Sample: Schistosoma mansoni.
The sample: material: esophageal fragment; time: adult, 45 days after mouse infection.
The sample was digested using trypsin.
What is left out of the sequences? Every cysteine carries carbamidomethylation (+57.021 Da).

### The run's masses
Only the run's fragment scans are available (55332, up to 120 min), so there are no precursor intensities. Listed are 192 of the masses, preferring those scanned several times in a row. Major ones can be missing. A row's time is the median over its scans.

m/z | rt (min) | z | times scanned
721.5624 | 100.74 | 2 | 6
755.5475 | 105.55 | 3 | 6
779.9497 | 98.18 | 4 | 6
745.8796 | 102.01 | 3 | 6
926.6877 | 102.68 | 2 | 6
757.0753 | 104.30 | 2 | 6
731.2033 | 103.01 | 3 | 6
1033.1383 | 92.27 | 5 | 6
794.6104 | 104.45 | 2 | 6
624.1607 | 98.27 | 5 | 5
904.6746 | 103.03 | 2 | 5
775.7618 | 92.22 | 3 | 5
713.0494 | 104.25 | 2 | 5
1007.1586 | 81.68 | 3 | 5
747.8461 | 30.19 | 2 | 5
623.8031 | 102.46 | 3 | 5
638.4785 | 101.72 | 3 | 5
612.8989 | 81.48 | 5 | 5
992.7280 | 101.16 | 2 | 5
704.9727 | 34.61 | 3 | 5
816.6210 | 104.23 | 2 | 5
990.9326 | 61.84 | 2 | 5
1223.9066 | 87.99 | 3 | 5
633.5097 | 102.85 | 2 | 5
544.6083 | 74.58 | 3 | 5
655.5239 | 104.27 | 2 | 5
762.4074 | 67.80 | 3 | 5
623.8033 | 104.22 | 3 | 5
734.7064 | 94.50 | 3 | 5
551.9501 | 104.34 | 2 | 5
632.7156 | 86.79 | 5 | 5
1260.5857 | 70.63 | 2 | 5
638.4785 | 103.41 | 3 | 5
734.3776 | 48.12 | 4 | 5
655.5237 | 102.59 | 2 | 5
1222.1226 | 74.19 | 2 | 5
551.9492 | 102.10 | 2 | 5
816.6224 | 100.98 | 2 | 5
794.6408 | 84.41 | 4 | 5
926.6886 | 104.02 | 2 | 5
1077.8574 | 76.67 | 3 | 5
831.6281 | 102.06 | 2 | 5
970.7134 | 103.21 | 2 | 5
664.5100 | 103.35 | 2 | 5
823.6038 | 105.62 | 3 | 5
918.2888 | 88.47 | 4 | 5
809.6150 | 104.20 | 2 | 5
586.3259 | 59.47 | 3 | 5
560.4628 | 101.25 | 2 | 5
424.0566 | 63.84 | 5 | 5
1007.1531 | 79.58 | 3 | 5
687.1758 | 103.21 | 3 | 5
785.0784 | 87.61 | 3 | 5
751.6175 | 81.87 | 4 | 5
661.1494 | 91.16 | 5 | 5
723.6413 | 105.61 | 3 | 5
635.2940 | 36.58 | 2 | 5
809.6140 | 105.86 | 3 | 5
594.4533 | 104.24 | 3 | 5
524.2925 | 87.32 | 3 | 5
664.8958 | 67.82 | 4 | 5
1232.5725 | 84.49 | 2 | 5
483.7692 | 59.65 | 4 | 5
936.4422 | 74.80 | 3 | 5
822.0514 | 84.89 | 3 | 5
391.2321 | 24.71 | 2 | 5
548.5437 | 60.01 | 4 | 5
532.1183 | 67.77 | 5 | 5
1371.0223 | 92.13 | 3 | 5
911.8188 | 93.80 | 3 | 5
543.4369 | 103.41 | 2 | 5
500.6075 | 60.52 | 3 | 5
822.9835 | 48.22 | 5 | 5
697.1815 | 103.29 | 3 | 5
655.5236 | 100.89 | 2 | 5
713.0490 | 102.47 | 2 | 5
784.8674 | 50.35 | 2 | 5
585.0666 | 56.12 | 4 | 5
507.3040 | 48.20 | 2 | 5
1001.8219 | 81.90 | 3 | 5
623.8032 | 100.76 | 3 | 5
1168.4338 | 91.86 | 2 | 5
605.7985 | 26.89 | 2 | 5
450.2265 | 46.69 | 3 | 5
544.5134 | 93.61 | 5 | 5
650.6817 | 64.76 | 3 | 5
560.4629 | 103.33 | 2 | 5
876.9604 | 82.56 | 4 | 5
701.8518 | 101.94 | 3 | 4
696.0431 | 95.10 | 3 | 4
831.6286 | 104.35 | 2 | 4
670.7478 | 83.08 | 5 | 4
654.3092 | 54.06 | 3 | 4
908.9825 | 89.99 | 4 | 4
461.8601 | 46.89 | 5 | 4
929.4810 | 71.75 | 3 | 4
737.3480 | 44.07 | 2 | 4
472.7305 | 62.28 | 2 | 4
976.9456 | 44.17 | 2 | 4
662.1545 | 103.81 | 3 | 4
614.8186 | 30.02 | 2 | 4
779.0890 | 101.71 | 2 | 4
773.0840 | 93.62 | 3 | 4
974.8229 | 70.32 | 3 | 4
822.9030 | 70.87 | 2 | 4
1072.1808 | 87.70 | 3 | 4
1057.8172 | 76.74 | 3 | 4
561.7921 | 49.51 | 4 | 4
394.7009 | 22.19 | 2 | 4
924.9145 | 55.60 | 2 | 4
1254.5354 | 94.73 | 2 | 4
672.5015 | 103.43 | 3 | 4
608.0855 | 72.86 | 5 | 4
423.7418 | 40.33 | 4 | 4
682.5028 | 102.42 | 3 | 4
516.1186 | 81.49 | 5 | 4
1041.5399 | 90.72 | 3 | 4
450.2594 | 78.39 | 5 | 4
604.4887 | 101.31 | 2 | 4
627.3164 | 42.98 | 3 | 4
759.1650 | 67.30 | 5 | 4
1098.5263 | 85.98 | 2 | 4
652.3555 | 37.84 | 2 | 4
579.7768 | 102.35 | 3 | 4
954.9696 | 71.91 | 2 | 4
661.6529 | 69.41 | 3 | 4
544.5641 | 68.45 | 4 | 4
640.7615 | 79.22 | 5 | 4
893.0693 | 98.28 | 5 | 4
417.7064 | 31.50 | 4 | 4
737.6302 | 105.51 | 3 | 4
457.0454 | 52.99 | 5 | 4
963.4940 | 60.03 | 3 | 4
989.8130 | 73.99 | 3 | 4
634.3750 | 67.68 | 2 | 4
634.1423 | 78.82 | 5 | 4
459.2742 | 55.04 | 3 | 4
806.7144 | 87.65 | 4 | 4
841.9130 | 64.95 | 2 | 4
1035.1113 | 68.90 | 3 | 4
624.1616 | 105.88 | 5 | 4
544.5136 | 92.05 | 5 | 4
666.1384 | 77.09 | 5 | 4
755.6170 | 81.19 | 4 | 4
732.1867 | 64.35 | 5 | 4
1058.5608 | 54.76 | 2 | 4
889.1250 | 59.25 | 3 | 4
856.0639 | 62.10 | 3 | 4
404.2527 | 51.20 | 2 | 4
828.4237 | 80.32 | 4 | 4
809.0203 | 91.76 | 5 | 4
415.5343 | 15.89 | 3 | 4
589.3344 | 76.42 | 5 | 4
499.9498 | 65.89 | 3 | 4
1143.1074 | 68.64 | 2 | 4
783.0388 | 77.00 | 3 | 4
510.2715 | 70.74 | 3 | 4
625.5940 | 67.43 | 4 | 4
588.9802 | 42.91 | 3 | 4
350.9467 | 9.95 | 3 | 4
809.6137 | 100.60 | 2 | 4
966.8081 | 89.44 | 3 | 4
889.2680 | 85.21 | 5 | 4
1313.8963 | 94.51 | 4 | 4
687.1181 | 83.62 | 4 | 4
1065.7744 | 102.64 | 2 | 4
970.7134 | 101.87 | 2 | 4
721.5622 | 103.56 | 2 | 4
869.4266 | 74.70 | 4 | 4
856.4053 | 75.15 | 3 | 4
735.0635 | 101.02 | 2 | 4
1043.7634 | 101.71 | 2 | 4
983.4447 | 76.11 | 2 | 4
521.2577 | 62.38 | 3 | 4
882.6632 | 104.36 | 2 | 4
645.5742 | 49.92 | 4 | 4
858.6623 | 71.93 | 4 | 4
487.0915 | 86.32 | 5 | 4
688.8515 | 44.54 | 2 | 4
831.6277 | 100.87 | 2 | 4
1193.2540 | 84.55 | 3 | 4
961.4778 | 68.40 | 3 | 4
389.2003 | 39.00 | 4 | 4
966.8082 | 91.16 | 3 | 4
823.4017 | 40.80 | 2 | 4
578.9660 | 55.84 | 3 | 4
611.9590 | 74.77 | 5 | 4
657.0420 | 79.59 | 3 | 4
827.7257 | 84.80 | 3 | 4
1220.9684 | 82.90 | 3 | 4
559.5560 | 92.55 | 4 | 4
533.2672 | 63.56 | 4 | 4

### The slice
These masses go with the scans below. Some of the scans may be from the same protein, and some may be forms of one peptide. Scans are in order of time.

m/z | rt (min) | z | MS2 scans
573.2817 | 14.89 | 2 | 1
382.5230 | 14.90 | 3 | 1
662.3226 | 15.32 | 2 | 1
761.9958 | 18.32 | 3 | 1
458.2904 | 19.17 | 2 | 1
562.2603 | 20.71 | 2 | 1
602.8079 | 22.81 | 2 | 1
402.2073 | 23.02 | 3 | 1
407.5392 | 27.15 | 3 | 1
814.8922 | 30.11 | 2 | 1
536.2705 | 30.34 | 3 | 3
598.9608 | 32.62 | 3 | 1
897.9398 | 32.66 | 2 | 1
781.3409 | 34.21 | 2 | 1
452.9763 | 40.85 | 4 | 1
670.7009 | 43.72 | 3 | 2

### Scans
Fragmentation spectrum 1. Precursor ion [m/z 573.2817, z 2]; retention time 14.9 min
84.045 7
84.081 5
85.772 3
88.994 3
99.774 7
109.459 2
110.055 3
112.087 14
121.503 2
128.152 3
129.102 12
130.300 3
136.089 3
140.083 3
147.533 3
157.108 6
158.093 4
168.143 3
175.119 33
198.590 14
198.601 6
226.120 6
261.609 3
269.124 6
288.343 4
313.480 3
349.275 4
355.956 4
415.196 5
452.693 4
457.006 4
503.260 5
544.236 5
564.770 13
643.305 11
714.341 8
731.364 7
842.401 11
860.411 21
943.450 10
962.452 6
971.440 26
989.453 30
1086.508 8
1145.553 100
What each peak is: y1 +R = 175.119; y4 +AQE = 503.260; y6 +EV = 731.364; y7 +E = 860.411; y8 +E = 989.453; b3 +REE = 415.196; b4 +E = 544.236; b5 +V = 643.305; b6 +A = 714.341; b7 +Q = 842.401; b8 +E = 971.440; y1-H2O = 157.108; y1-NH3 = 158.093; b2-NH3 = 269.124; a8 = 943.450; parent-NH3++ = 564.770; parent = 1145.553; imm. E-H2O = 84.045; imm. R-NH3 = 112.087
Matches:
- REEEVAQER (confidence 99%)
From: Putative troponin I (G4VGQ7)

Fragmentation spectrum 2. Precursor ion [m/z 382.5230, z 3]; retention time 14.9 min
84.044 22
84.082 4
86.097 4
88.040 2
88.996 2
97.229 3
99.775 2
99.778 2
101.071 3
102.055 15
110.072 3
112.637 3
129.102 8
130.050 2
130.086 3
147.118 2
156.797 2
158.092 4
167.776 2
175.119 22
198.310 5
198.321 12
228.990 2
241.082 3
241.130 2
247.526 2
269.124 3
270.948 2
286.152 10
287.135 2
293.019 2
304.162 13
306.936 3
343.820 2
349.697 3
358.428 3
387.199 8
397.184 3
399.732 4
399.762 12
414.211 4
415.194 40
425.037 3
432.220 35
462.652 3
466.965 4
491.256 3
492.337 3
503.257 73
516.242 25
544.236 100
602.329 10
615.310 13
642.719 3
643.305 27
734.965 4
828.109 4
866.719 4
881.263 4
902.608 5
The same neutral mass as scan 1, at another charge and at about the same time. The peaks in common include scan 1's b3, b4, b5, y1 and y4.
What each peak is: y1 +R = 175.119; y2 +E = 304.162; y3 +Q = 432.220; y4 +A = 503.257; y5 +V = 602.329; b2 +RE = 286.152; b3 +E = 415.194; b4 +E = 544.236; b5 +V = 643.305; y1-NH3 = 158.092; y2-NH3 = 287.135; y3-H2O = 414.211; b2-NH3 = 269.124; b3-H2O = 397.184; a3 = 387.199; a4 = 516.242; a5 = 615.310; imm. E-H2O = 84.044; imm. Q = 101.071; imm. E = 102.055
Matches:
- REEEVAQER (confidence 99%)
From: Putative troponin I (G4VGQ7)

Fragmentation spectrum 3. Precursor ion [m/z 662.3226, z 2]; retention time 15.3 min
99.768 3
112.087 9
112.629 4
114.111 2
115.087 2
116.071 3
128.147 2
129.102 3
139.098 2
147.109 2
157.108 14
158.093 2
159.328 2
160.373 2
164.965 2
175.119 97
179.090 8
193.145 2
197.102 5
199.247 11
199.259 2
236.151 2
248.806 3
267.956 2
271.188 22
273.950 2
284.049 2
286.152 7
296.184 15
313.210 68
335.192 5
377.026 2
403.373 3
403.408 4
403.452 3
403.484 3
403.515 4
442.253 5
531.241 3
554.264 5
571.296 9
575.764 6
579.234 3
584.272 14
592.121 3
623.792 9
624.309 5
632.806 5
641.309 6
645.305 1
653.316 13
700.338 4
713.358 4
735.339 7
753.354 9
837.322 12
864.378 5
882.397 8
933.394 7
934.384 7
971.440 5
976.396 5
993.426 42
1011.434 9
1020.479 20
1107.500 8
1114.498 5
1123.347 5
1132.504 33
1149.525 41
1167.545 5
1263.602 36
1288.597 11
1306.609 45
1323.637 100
Compared with scan 1, this peptide measures about 178.08 Da heavier. The peaks in common include scan 1's y1. Moved by the same mass: that scan's b8 to 1149.525 (b9 here), y8 to 1167.545 (y9 here).
What each peak is: y1 +R = 175.119; y5 = 624.309; y6 +E = 753.354; y7 +E = 882.397; y8 +E = 1011.434; y9 +R = 1167.545; y9++ = 584.272; b2 +RR = 313.210; b3 +E = 442.253; b4 +E = 571.296; b5 +E = 700.338; b9 = 1149.525; y1-H2O = 157.108; y1-NH3 = 158.093; y6-H2O = 735.339; y7-H2O = 864.378; y8-H2O = 993.426; y9-NH3++ = 575.764; b2-NH3 = 296.184; b4-NH3 = 554.264; b9-NH3 = 1132.504; parent-H2O++ = 653.316; parent = 1323.637; internal RE = 286.152; imm. R-NH3 = 112.087
Matches:
- RREEEVAQER with a sodium ion in place of a proton (+21.982 Da); the site is not settled (confidence 90%)
From: Putative troponin I (G4VGQ7)

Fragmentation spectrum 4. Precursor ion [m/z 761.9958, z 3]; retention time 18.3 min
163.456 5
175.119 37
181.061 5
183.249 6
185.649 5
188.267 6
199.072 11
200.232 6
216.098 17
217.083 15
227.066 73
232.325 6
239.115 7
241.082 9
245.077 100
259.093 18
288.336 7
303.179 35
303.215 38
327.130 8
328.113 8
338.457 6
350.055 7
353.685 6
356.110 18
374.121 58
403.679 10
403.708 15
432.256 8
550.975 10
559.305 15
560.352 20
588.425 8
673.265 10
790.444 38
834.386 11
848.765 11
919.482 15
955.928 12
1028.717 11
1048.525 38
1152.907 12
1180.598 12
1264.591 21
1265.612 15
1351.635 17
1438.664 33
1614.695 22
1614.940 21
What each peak is: y1 +R = 175.119; y2 +K = 303.215; y3 +E = 432.256; y4 +K = 560.352; y6 +TE = 790.444; y7 +E = 919.482; y8 +E = 1048.525; y10 +SE = 1264.591; y11 +S = 1351.635; y12 +S = 1438.664; y16++ = 955.928; b2 +(+42.01)-SD = 245.077; b3 +E = 374.121; b2-H2O = 227.066; b3-H2O = 356.110; a2 = 217.083; internal SQ = 216.098; internal EE-H2O = 241.082; internal EE = 259.093
Matches:
- (+42.01)-SDEESQQSSSEEETEKEKR (confidence 99%)
From: Putative troponin I (G4VGQ7)

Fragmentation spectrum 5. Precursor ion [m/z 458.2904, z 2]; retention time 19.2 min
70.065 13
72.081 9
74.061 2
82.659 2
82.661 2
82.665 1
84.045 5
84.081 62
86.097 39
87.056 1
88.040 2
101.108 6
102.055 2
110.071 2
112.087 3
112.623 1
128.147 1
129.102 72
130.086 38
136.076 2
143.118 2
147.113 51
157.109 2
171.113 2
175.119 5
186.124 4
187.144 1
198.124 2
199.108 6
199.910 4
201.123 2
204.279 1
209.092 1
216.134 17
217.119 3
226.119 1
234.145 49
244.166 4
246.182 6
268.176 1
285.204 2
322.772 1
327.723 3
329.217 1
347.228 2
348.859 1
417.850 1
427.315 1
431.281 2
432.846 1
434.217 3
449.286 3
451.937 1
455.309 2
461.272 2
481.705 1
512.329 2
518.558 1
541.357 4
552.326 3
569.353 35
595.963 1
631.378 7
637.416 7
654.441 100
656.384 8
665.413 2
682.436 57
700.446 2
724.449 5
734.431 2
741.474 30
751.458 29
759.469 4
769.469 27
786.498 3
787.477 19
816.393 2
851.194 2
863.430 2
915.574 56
What each peak is: y1 +K = 147.113; y2 +S = 234.145; y3 +L = 347.228; y5 +GG = 461.272; y7 +GL = 631.378; y8 +K = 759.469; b2 +RK = 285.204; b4 +GL = 455.309; b5 +G = 512.329; b6 +G = 569.353; b7 +L = 682.436; b8 +S = 769.469; y1-H2O = 129.102; y1-NH3 = 130.086; y2-H2O = 216.134; y2-NH3 = 217.119; y3-H2O = 329.217; b2-NH3 = 268.176; b6-NH3 = 552.326; b7-NH3 = 665.413; b8-H2O = 751.458; a4 = 427.315; a6 = 541.357; a7 = 654.441; a8 = 741.474; parent-H2O++ = 449.286; parent = 915.574; internal GL-CO = 143.118; internal GL = 171.113; internal KG = 186.124; internal LS = 201.123; imm. K-NH3 = 84.081; imm. L/I = 86.097; imm. K = 101.108; imm. R-NH3 = 112.087
Matches:
- RKGLGGLSK (confidence 99%)
From: Putative troponin I (G4VGQ7)

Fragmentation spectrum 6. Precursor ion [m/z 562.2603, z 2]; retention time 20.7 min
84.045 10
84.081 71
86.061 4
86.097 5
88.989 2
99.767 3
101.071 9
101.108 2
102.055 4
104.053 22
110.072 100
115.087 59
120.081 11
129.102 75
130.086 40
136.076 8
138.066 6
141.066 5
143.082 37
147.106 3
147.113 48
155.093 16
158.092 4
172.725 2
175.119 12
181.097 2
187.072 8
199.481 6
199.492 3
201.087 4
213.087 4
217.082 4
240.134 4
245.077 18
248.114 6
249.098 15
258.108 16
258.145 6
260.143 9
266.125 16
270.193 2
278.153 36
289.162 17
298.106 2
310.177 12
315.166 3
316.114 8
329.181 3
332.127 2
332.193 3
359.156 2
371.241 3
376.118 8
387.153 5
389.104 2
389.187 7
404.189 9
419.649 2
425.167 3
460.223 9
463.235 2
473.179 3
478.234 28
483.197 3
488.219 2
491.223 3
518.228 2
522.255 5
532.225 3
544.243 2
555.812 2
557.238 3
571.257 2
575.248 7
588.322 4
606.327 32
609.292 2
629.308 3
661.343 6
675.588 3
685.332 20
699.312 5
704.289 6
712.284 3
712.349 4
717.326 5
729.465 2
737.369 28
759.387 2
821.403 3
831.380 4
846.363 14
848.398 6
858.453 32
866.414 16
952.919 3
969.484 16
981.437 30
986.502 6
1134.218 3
What each peak is: y1 +K = 147.113; y2 +M = 278.153; y4 +AE = 478.234; y5 +K = 606.327; y6 +M = 737.369; y7 +E = 866.414; y8 +D = 981.437; y8++ = 491.223; b2 +AA = 143.082; b3 +D = 258.108; b4 +E = 387.153; b7 +MKA = 717.326; b8 +E = 846.363; y1-H2O = 129.102; y1-NH3 = 130.086; y2-H2O = 260.143; y3-H2O = 389.187; y4-H2O = 460.223; y5-H2O = 588.322; y7-H2O = 848.398; y9-NH3++ = 518.228; b7-H2O = 699.312; a2 = 115.087; a4 = 359.156; internal ADE-H2O = 298.106; internal ADE = 316.114; internal KAE = 329.181; internal AEM = 332.127; internal DEM = 376.118; imm. E-H2O = 84.045; imm. K-NH3 = 84.081; imm. K = 101.108; imm. E = 102.055; imm. M = 104.053
Matches:
- AADEMKAEMK (confidence 99%)
From: Putative troponin I (G4VGQ7)

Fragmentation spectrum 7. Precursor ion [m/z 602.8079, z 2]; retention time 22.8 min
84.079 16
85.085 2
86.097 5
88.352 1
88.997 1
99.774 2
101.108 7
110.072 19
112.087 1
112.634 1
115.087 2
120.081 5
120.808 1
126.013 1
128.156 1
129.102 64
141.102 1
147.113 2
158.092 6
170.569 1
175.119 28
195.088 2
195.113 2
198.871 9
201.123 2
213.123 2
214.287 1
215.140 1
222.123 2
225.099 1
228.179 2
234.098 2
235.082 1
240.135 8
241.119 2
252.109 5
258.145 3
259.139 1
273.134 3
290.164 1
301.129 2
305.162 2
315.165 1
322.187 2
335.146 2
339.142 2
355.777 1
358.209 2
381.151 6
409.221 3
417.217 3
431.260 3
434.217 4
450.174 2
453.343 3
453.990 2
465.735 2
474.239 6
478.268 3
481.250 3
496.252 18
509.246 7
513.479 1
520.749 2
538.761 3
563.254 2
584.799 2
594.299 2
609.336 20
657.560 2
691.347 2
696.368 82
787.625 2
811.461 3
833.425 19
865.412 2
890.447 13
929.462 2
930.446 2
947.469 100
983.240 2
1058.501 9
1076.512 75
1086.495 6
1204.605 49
What each peak is: y1 +R = 175.119; y2 +F = 322.187; y3 +S = 409.221; y4 +S = 496.252; y5 +L = 609.336; y6 +S = 696.368; y7 +H = 833.425; y7++ = 417.217; y8 +G = 890.447; y9 +G = 947.469; y9++ = 474.239; y10 +E = 1076.512; y10++ = 538.761; b2 +KE = 258.145; b3 +G = 315.165; b5 +GH = 509.246; y1-NH3 = 158.092; y2-NH3 = 305.162; y9-H2O = 929.462; y9-NH3 = 930.446; y10-H2O = 1058.501; b2-H2O = 240.135; b2-NH3 = 241.119; b7-H2O = 691.347; b9-H2O = 865.412; a1 = 101.108; a5 = 481.250; parent-NH3++ = 594.299; parent = 1204.605; internal GH = 195.088; internal SL = 201.123; internal HS = 225.099; internal GGH = 252.109; internal GGHS = 339.142; internal EGGH = 381.151; imm. L/I = 86.097; imm. H = 110.072; imm. R-NH3 = 112.087; imm. F = 120.081
Matches:
- KEGGHSLSSFR (confidence 99%)
From: Putative troponin I (G4VGQ7)

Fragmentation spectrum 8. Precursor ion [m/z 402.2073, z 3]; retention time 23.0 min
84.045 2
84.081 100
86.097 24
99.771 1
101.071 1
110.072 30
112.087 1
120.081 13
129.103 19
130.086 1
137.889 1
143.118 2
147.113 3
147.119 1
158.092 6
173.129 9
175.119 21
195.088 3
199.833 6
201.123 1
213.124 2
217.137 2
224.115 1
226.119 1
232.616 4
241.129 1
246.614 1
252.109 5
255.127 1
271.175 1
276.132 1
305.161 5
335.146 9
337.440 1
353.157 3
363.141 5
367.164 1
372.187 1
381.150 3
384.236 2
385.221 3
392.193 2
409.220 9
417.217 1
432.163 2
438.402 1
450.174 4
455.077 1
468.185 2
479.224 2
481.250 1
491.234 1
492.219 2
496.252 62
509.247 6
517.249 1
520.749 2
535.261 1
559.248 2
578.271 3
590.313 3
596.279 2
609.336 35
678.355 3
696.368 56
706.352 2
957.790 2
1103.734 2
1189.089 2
Same neutral mass as scan 7, at another charge and at about the same time. Shared peaks include that scan's b5, y1, y3, y4, y5, y6 and y7++.
What each peak is: y1 +R = 175.119; y3 +SF = 409.220; y4 +S = 496.252; y5 +L = 609.336; y6 +S = 696.368; y7++ +H = 417.217; b4 = 372.187; b5 +H = 509.247; b5++ = 255.127; b6 +S = 596.279; y1-NH3 = 158.092; y2-NH3 = 305.161; y3-NH3 = 392.193; y4-NH3 = 479.224; y6-H2O = 678.355; b5-H2O = 491.234; b5-NH3 = 492.219; b5-NH3++ = 246.614; b6-H2O = 578.271; a5 = 481.250; internal SL-CO = 173.129; internal GH = 195.088; internal SL = 201.123; internal GGH = 252.109; internal EGGH = 381.150; imm. E-H2O = 84.045; imm. K-NH3 = 84.081; imm. L/I = 86.097; imm. H = 110.072; imm. R-NH3 = 112.087; imm. F = 120.081
Matches:
- KEGGHSLSSFR (confidence 99%)
From: Putative troponin I (G4VGQ7)

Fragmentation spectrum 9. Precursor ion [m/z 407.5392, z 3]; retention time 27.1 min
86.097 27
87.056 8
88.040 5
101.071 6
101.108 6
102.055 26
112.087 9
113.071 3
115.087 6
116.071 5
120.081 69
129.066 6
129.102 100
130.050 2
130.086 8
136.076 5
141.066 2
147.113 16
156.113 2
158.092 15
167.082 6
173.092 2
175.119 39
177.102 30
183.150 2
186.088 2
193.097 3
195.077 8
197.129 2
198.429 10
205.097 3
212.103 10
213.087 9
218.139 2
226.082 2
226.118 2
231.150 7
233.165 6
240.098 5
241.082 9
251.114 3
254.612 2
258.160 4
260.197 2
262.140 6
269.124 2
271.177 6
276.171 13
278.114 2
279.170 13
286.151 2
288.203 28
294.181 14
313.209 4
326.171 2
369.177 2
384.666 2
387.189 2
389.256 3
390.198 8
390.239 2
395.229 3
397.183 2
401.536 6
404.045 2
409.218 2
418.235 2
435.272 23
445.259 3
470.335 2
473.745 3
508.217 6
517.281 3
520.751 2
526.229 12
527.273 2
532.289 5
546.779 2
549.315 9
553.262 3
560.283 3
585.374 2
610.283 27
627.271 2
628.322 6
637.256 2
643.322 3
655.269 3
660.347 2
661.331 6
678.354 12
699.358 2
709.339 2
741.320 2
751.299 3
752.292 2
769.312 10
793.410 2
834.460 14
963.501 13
What each peak is: y1 +R = 175.119; y2 +L = 288.203; y3 +F = 435.272; y3++ = 218.139; y4 +N = 549.315; y5 +E = 678.354; y6 +R = 834.460; y7 +E = 963.501; y8++ +E = 546.779; y1-NH3 = 158.092; y2-NH3 = 271.177; y4-NH3 = 532.289; y5-H2O = 660.347; y5-NH3 = 661.331; y6-NH3++ = 409.218; y7-NH3++ = 473.745; b2-H2O = 240.098; b2-NH3 = 241.082; b4-NH3 = 526.229; b5-NH3 = 655.269; b6-NH3 = 769.312; b6-H2O++ = 384.666; a1 = 101.071; parent-H2O+++ = 401.536; internal ER = 286.151; imm. L/I = 86.097; imm. N = 87.056; imm. E = 102.055; imm. R-NH3 = 112.087; imm. F = 120.081
Matches:
- QEERENFLR (confidence 99%)
From: Putative troponin I (G4VGQ7)

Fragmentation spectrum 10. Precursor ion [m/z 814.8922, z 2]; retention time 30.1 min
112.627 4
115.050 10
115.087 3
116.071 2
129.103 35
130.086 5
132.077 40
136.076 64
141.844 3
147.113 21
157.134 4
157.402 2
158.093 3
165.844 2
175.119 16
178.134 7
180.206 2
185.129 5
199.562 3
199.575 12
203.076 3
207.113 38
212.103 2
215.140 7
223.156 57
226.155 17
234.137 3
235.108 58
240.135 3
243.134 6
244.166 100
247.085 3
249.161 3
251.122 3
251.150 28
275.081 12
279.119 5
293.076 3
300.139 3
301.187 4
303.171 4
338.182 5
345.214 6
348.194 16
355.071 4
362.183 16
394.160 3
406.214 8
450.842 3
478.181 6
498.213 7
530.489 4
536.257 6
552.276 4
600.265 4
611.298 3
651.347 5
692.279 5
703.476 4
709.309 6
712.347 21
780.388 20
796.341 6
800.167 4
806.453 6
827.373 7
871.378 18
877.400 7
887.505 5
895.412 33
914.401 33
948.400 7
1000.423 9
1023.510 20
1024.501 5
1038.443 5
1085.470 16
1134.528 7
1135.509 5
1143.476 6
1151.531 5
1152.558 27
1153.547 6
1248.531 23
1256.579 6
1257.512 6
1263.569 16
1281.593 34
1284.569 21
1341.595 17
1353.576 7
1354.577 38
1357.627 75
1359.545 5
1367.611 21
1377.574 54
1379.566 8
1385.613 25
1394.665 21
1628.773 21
What each peak is: y1 +K = 147.113; y2 +P = 244.166; y3 +T = 345.214; y7 = 780.388; y8 +D = 895.412; y9 +K = 1023.510; y10 +E = 1152.558; y11 +E = 1281.593; y12 +L = 1394.665; b2 +YA = 235.108; b3 +L = 348.194; b8 = 1000.423; b11 +VAN = 1284.569; b12 +T = 1385.613; y1-H2O = 129.103; y1-NH3 = 130.086; y2-H2O = 226.155; y8-H2O = 877.400; b12-H2O = 1367.611; a2 = 207.113; a11 = 1256.579; a12 = 1357.627; parent = 1628.773; internal AL-CO = 157.134; internal AL = 185.129; internal LE-CO = 215.140; internal LE = 243.134; imm. Y = 136.076
Matches:
- YALEEKDEVANTPK with a sodium ion in place of a proton (+21.982 Da); the site is not settled (confidence 90%)
From: Putative troponin I (G4VGQ7)

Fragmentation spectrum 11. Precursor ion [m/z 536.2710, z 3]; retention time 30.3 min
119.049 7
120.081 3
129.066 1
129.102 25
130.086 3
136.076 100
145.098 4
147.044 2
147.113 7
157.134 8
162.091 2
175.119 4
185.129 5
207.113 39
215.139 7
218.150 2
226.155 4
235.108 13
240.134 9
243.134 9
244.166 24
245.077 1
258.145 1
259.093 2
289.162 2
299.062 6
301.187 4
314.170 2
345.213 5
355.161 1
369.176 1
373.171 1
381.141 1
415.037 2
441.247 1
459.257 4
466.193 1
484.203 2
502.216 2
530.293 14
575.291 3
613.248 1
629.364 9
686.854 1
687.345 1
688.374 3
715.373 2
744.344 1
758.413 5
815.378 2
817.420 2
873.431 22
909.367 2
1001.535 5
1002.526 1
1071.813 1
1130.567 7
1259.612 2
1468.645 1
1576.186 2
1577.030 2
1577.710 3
Compared with scan 10, the neutral mass is about 21.98 Da lighter. Recurring here: that scan's b2, y1, y2 and y3. Shifted by that mass: that scan's y7 to 758.413, y8 to 873.431, y9 to 1001.535, y10 to 1130.567, y11 to 1259.612.
What each peak is: y1 +K = 147.113; y2 +P = 244.166; y3 +T = 345.213; y4 +N = 459.257; y5 +A = 530.293; y6 +V = 629.364; y7 +E = 758.413; y8 +D = 873.431; y9 +K = 1001.535; y10 +E = 1130.567; y11 +E = 1259.612; y12++ +L = 686.854; b2 +YA = 235.108; y1-H2O = 129.102; y1-NH3 = 130.086; y2-H2O = 226.155; y4-H2O = 441.247; a2 = 207.113; internal AL-CO = 157.134; internal AL = 185.129; internal LE-CO = 215.139; internal EK-H2O = 240.134; internal LE = 243.134; internal DE = 245.077; internal EK = 258.145; internal EE = 259.093; internal ALE = 314.170; internal EKD-H2O = 355.161; internal EKD = 373.171; internal EEKD = 502.216; imm. Y = 136.076
Matches:
- YALEEKDEVANTPK (confidence 99%)
From: Putative troponin I (G4VGQ7)

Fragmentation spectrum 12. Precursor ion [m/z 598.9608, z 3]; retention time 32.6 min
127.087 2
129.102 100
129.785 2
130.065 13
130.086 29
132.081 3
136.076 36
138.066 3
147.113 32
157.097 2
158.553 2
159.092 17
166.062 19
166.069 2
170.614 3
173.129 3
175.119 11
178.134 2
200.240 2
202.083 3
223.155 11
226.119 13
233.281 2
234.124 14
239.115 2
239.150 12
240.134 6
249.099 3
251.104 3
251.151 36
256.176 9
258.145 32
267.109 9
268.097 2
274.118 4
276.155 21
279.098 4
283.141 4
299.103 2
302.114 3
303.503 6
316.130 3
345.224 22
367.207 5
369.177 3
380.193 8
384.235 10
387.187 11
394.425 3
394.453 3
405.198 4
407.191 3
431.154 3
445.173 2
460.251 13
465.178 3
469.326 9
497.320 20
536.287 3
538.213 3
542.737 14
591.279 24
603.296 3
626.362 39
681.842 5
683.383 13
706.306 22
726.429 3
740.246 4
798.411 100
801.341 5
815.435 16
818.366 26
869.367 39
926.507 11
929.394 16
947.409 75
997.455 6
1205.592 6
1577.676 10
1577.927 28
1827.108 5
What each peak is: y1 +K = 147.113; y2 +E = 276.155; y3 +E = 405.198; y4 +W = 591.279; y5 +D = 706.306; y6 +Y = 869.367; y7 +K = 997.455; b2 +VR = 256.176; b3 +Q = 384.235; b4 +L = 497.320; b5 +E = 626.362; b6 +G = 683.383; b7 +D = 798.411; b8 +K = 926.507; y1-H2O = 129.102; y1-NH3 = 130.086; y2-H2O = 258.145; y3-H2O = 387.187; b2-NH3 = 239.150; b3-NH3 = 367.207; b9-H2O++ = 536.287; a4 = 469.326; internal YD-CO = 251.104; internal DW-CO = 274.118; internal YD = 279.098; internal DW = 302.114; internal WE = 316.130; internal DKY = 407.191; internal DWE = 431.154; internal WEE = 445.173; internal YDW = 465.178; imm. Y = 136.076; imm. W = 159.092
Matches:
- VRQLEGDKYDWEEK (confidence 99%)
From: Putative troponin I (G4VGQ7)

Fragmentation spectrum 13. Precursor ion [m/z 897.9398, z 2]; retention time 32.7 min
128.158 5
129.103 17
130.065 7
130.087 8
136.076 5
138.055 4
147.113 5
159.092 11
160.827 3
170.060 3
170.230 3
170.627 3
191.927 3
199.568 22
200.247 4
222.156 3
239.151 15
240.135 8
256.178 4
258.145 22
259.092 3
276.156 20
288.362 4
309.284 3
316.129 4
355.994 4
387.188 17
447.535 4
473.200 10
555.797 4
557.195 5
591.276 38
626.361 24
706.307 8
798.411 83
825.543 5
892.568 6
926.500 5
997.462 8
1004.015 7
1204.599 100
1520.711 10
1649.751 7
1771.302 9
Same neutral mass as scan 12, at another charge and at about the same time. The peaks in common include that scan's b5, b7, b8, y1, y2, y4, y5 and y7.
What each peak is: y1 +K = 147.113; y2 +E = 276.156; y4 +WE = 591.276; y5 +D = 706.307; y7 +KY = 997.462; b2 +VR = 256.178; b5 +QLE = 626.361; b7 +GD = 798.411; b8 +K = 926.500; b10 +YD = 1204.599; y1-H2O = 129.103; y1-NH3 = 130.087; y2-H2O = 258.145; y3-H2O = 387.188; b2-NH3 = 239.151; internal EE = 259.092; internal WE = 316.129; imm. Y = 136.076; imm. W = 159.092
Matches:
- VRQLEGDKYDWEEK (confidence 99%)
From: Putative troponin I (G4VGQ7)

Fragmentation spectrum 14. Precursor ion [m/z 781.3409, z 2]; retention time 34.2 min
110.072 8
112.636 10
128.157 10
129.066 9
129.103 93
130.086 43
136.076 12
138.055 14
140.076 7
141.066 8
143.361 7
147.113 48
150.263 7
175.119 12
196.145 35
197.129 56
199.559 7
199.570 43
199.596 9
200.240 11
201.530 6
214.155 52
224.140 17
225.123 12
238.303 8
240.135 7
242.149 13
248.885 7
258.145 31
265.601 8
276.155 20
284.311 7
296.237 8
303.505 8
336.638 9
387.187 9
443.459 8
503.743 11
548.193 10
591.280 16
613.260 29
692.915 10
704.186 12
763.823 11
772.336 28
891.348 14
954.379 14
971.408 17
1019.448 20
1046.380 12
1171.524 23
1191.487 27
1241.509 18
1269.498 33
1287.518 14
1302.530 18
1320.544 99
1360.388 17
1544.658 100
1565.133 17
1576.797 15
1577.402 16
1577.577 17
Compared with scan 12, this peptide measures about 233.19 Da lighter. Recurring here: that scan's y1, y2 and y4.
What each peak is: y1 +K = 147.113; y2 +E = 276.155; y4 +WE = 591.280; y6 +YD(+21.98) = 891.348; y7 +K = 1019.448; y9 +GD = 1191.487; y10 +E = 1320.544; b2 +QL = 242.149; b8 = 971.408; y1-H2O = 129.103; y1-NH3 = 130.086; y2-H2O = 258.145; y3-H2O = 387.187; y10-H2O = 1302.530; b2-H2O = 224.140; b2-NH3 = 225.123; b8-NH3 = 954.379; b10-NH3 = 1269.498; a2 = 214.155; parent-H2O++ = 772.336; imm. Y = 136.076
Matches:
- QLEGDKYDWEEK with a sodium ion in place of a proton (+21.982 Da) (unlocalised) (confidence 90%)
From: Putative troponin I (G4VGQ7)

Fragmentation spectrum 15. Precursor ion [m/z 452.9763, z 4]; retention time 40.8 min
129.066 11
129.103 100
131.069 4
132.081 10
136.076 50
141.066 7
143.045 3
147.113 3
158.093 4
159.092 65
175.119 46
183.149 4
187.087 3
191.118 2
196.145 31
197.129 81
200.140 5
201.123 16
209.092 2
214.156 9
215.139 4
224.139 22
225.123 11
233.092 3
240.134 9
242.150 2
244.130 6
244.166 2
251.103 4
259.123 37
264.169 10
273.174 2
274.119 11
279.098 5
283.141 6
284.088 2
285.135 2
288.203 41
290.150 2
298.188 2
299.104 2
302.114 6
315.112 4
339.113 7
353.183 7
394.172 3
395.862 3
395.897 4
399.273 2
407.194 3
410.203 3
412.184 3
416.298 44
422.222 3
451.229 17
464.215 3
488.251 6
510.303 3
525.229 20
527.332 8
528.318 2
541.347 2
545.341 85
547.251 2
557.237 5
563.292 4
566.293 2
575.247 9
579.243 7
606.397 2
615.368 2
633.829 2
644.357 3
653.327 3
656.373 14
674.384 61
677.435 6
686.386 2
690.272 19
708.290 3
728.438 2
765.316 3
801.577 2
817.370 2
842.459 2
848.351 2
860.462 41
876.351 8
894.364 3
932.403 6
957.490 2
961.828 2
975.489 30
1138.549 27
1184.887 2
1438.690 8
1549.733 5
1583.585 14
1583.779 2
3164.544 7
Compared with scan 14, the neutral mass is about 247.21 Da heavier. Recurring here: that scan's b2. Shifted by that mass: scan 14's y6 to 1138.549 (y8 here), y9 to 1438.690 (y11 here).
What each peak is: y1 +R = 175.119; y2 +L = 288.203; y3 +K = 416.298; y4 +E = 545.341; y4++ = 273.174; y5 +E = 674.384; y6 +W = 860.462; y7 +D = 975.489; y7++ = 488.251; y8 +Y = 1138.549; y9++ +K = 633.829; y11 +GD = 1438.690; b2 +QL = 242.150; y1-NH3 = 158.093; y3-NH3 = 399.273; y3-NH3++ = 200.140; y4-H2O = 527.332; y4-NH3 = 528.318; y4-H2O++ = 264.169; y5-H2O = 656.373; y6-H2O = 842.459; y6-NH3++ = 422.222; y12-H2O = 1549.733; b2-H2O = 224.139; b2-NH3 = 225.123; b3-H2O = 353.183; b4-H2O = 410.203; b5-H2O = 525.229; b6-H2O = 653.327; b7-NH3 = 817.370; b8-NH3 = 932.403; a2 = 214.156; internal DK = 244.130; internal YD-CO = 251.103; internal DW-CO = 274.119; internal YD = 279.098; internal DW = 302.114; internal DKY = 407.194; internal GDKY = 464.215; imm. Y = 136.076; imm. W = 159.092
Matches:
- QLEGDKYDWEEKLR (confidence 99%)
From: Putative troponin I (G4VGQ7)

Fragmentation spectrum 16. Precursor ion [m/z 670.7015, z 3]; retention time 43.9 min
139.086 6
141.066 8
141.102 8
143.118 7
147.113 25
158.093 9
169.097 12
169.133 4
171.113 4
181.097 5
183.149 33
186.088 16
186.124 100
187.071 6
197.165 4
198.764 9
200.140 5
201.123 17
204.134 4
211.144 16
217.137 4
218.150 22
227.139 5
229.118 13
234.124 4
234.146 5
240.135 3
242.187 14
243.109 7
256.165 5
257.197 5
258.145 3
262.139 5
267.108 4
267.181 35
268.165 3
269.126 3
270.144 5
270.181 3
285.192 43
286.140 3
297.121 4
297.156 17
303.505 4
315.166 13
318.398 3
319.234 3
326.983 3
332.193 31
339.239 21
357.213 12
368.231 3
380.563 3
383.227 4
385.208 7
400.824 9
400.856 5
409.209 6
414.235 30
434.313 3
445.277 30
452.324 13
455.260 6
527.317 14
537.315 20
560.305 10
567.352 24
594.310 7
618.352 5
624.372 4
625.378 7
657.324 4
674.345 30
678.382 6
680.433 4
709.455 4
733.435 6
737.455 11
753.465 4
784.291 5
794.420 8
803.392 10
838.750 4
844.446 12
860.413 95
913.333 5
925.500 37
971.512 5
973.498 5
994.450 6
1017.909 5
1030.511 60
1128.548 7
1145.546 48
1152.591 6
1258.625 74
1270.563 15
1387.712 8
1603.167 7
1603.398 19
What each peak is: y1 +K = 147.113; y2 +A = 218.150; y3 +N = 332.193; y4 +L = 445.277; y5 +D = 560.305; y6 +N = 674.345; y7 +E = 803.392; y8 +G = 860.413; y9 +L = 973.498; y10 +G = 1030.511; y11 +D = 1145.546; y12 +L = 1258.625; b2 +GK = 186.124; b3 +V = 285.192; b4 +E = 414.235; b6 +PL = 624.372; y2-H2O = 200.140; y2-NH3 = 201.123; y3-NH3 = 315.166; y6-NH3 = 657.324; b2-NH3 = 169.097; b3-H2O = 267.181; b3-NH3 = 268.165; a3 = 257.197; internal GL-CO = 143.118; internal NA-CO = 158.093; internal GL = 171.113; internal PL-CO = 183.149; internal NA = 186.088; internal GE = 187.071; internal PL = 211.144; internal VE = 229.118; internal LK = 242.187; internal LDG = 286.140; internal PLK = 339.239; internal KVE = 357.213; internal PLKL = 452.324; internal PLKLD = 567.352
Matches:
- GKVEPLKLDGLGENDLNAK (confidence 99%)
From: Putative troponin I (G4VGQ7)

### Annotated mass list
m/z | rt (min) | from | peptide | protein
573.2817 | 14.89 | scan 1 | REEEVAQER | Putative troponin I (G4VGQ7)
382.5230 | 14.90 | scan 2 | REEEVAQER | Putative troponin I (G4VGQ7)
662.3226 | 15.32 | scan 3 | RREEEVAQER plus a sodium ion in place of a proton (+21.982 Da), site not determined | Putative troponin I (G4VGQ7)
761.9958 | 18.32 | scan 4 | (+42.01)-SDEESQQSSSEEETEKEKR | Putative troponin I (G4VGQ7)
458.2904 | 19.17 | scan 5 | RKGLGGLSK | Putative troponin I (G4VGQ7)
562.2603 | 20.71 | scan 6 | AADEMKAEMK | Putative troponin I (G4VGQ7)
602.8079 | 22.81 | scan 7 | KEGGHSLSSFR | Putative troponin I (G4VGQ7)
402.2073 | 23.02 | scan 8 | KEGGHSLSSFR | Putative troponin I (G4VGQ7)
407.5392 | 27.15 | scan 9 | QEERENFLR | Putative troponin I (G4VGQ7)
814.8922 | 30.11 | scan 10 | YALEEKDEVANTPK + a sodium ion in place of a proton (+21.982 Da) (site open) | Putative troponin I (G4VGQ7)
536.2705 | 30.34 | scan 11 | YALEEKDEVANTPK | Putative troponin I (G4VGQ7)
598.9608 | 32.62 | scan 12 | VRQLEGDKYDWEEK | Putative troponin I (G4VGQ7)
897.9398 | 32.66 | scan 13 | VRQLEGDKYDWEEK | Putative troponin I (G4VGQ7)
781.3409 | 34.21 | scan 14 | QLEGDKYDWEEK with a sodium ion in place of a proton (+21.982 Da) (unlocalised) | Putative troponin I (G4VGQ7)
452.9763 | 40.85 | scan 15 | QLEGDKYDWEEKLR | Putative troponin I (G4VGQ7)
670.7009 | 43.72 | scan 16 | GKVEPLKLDGLGENDLNAK | Putative troponin I (G4VGQ7)

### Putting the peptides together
- Scans 1, 2, 3, 4, 5, 6, 7, 8, 9, 10, 11, 12, 13, 14, 15 and 16: 12 peptides of Putative troponin I (G4VGQ7). These scans cover residues 2-20, 28-37, 63-71, 85-94, 97-124, 132-147, 188-198 and 209-222 of its 222 residues.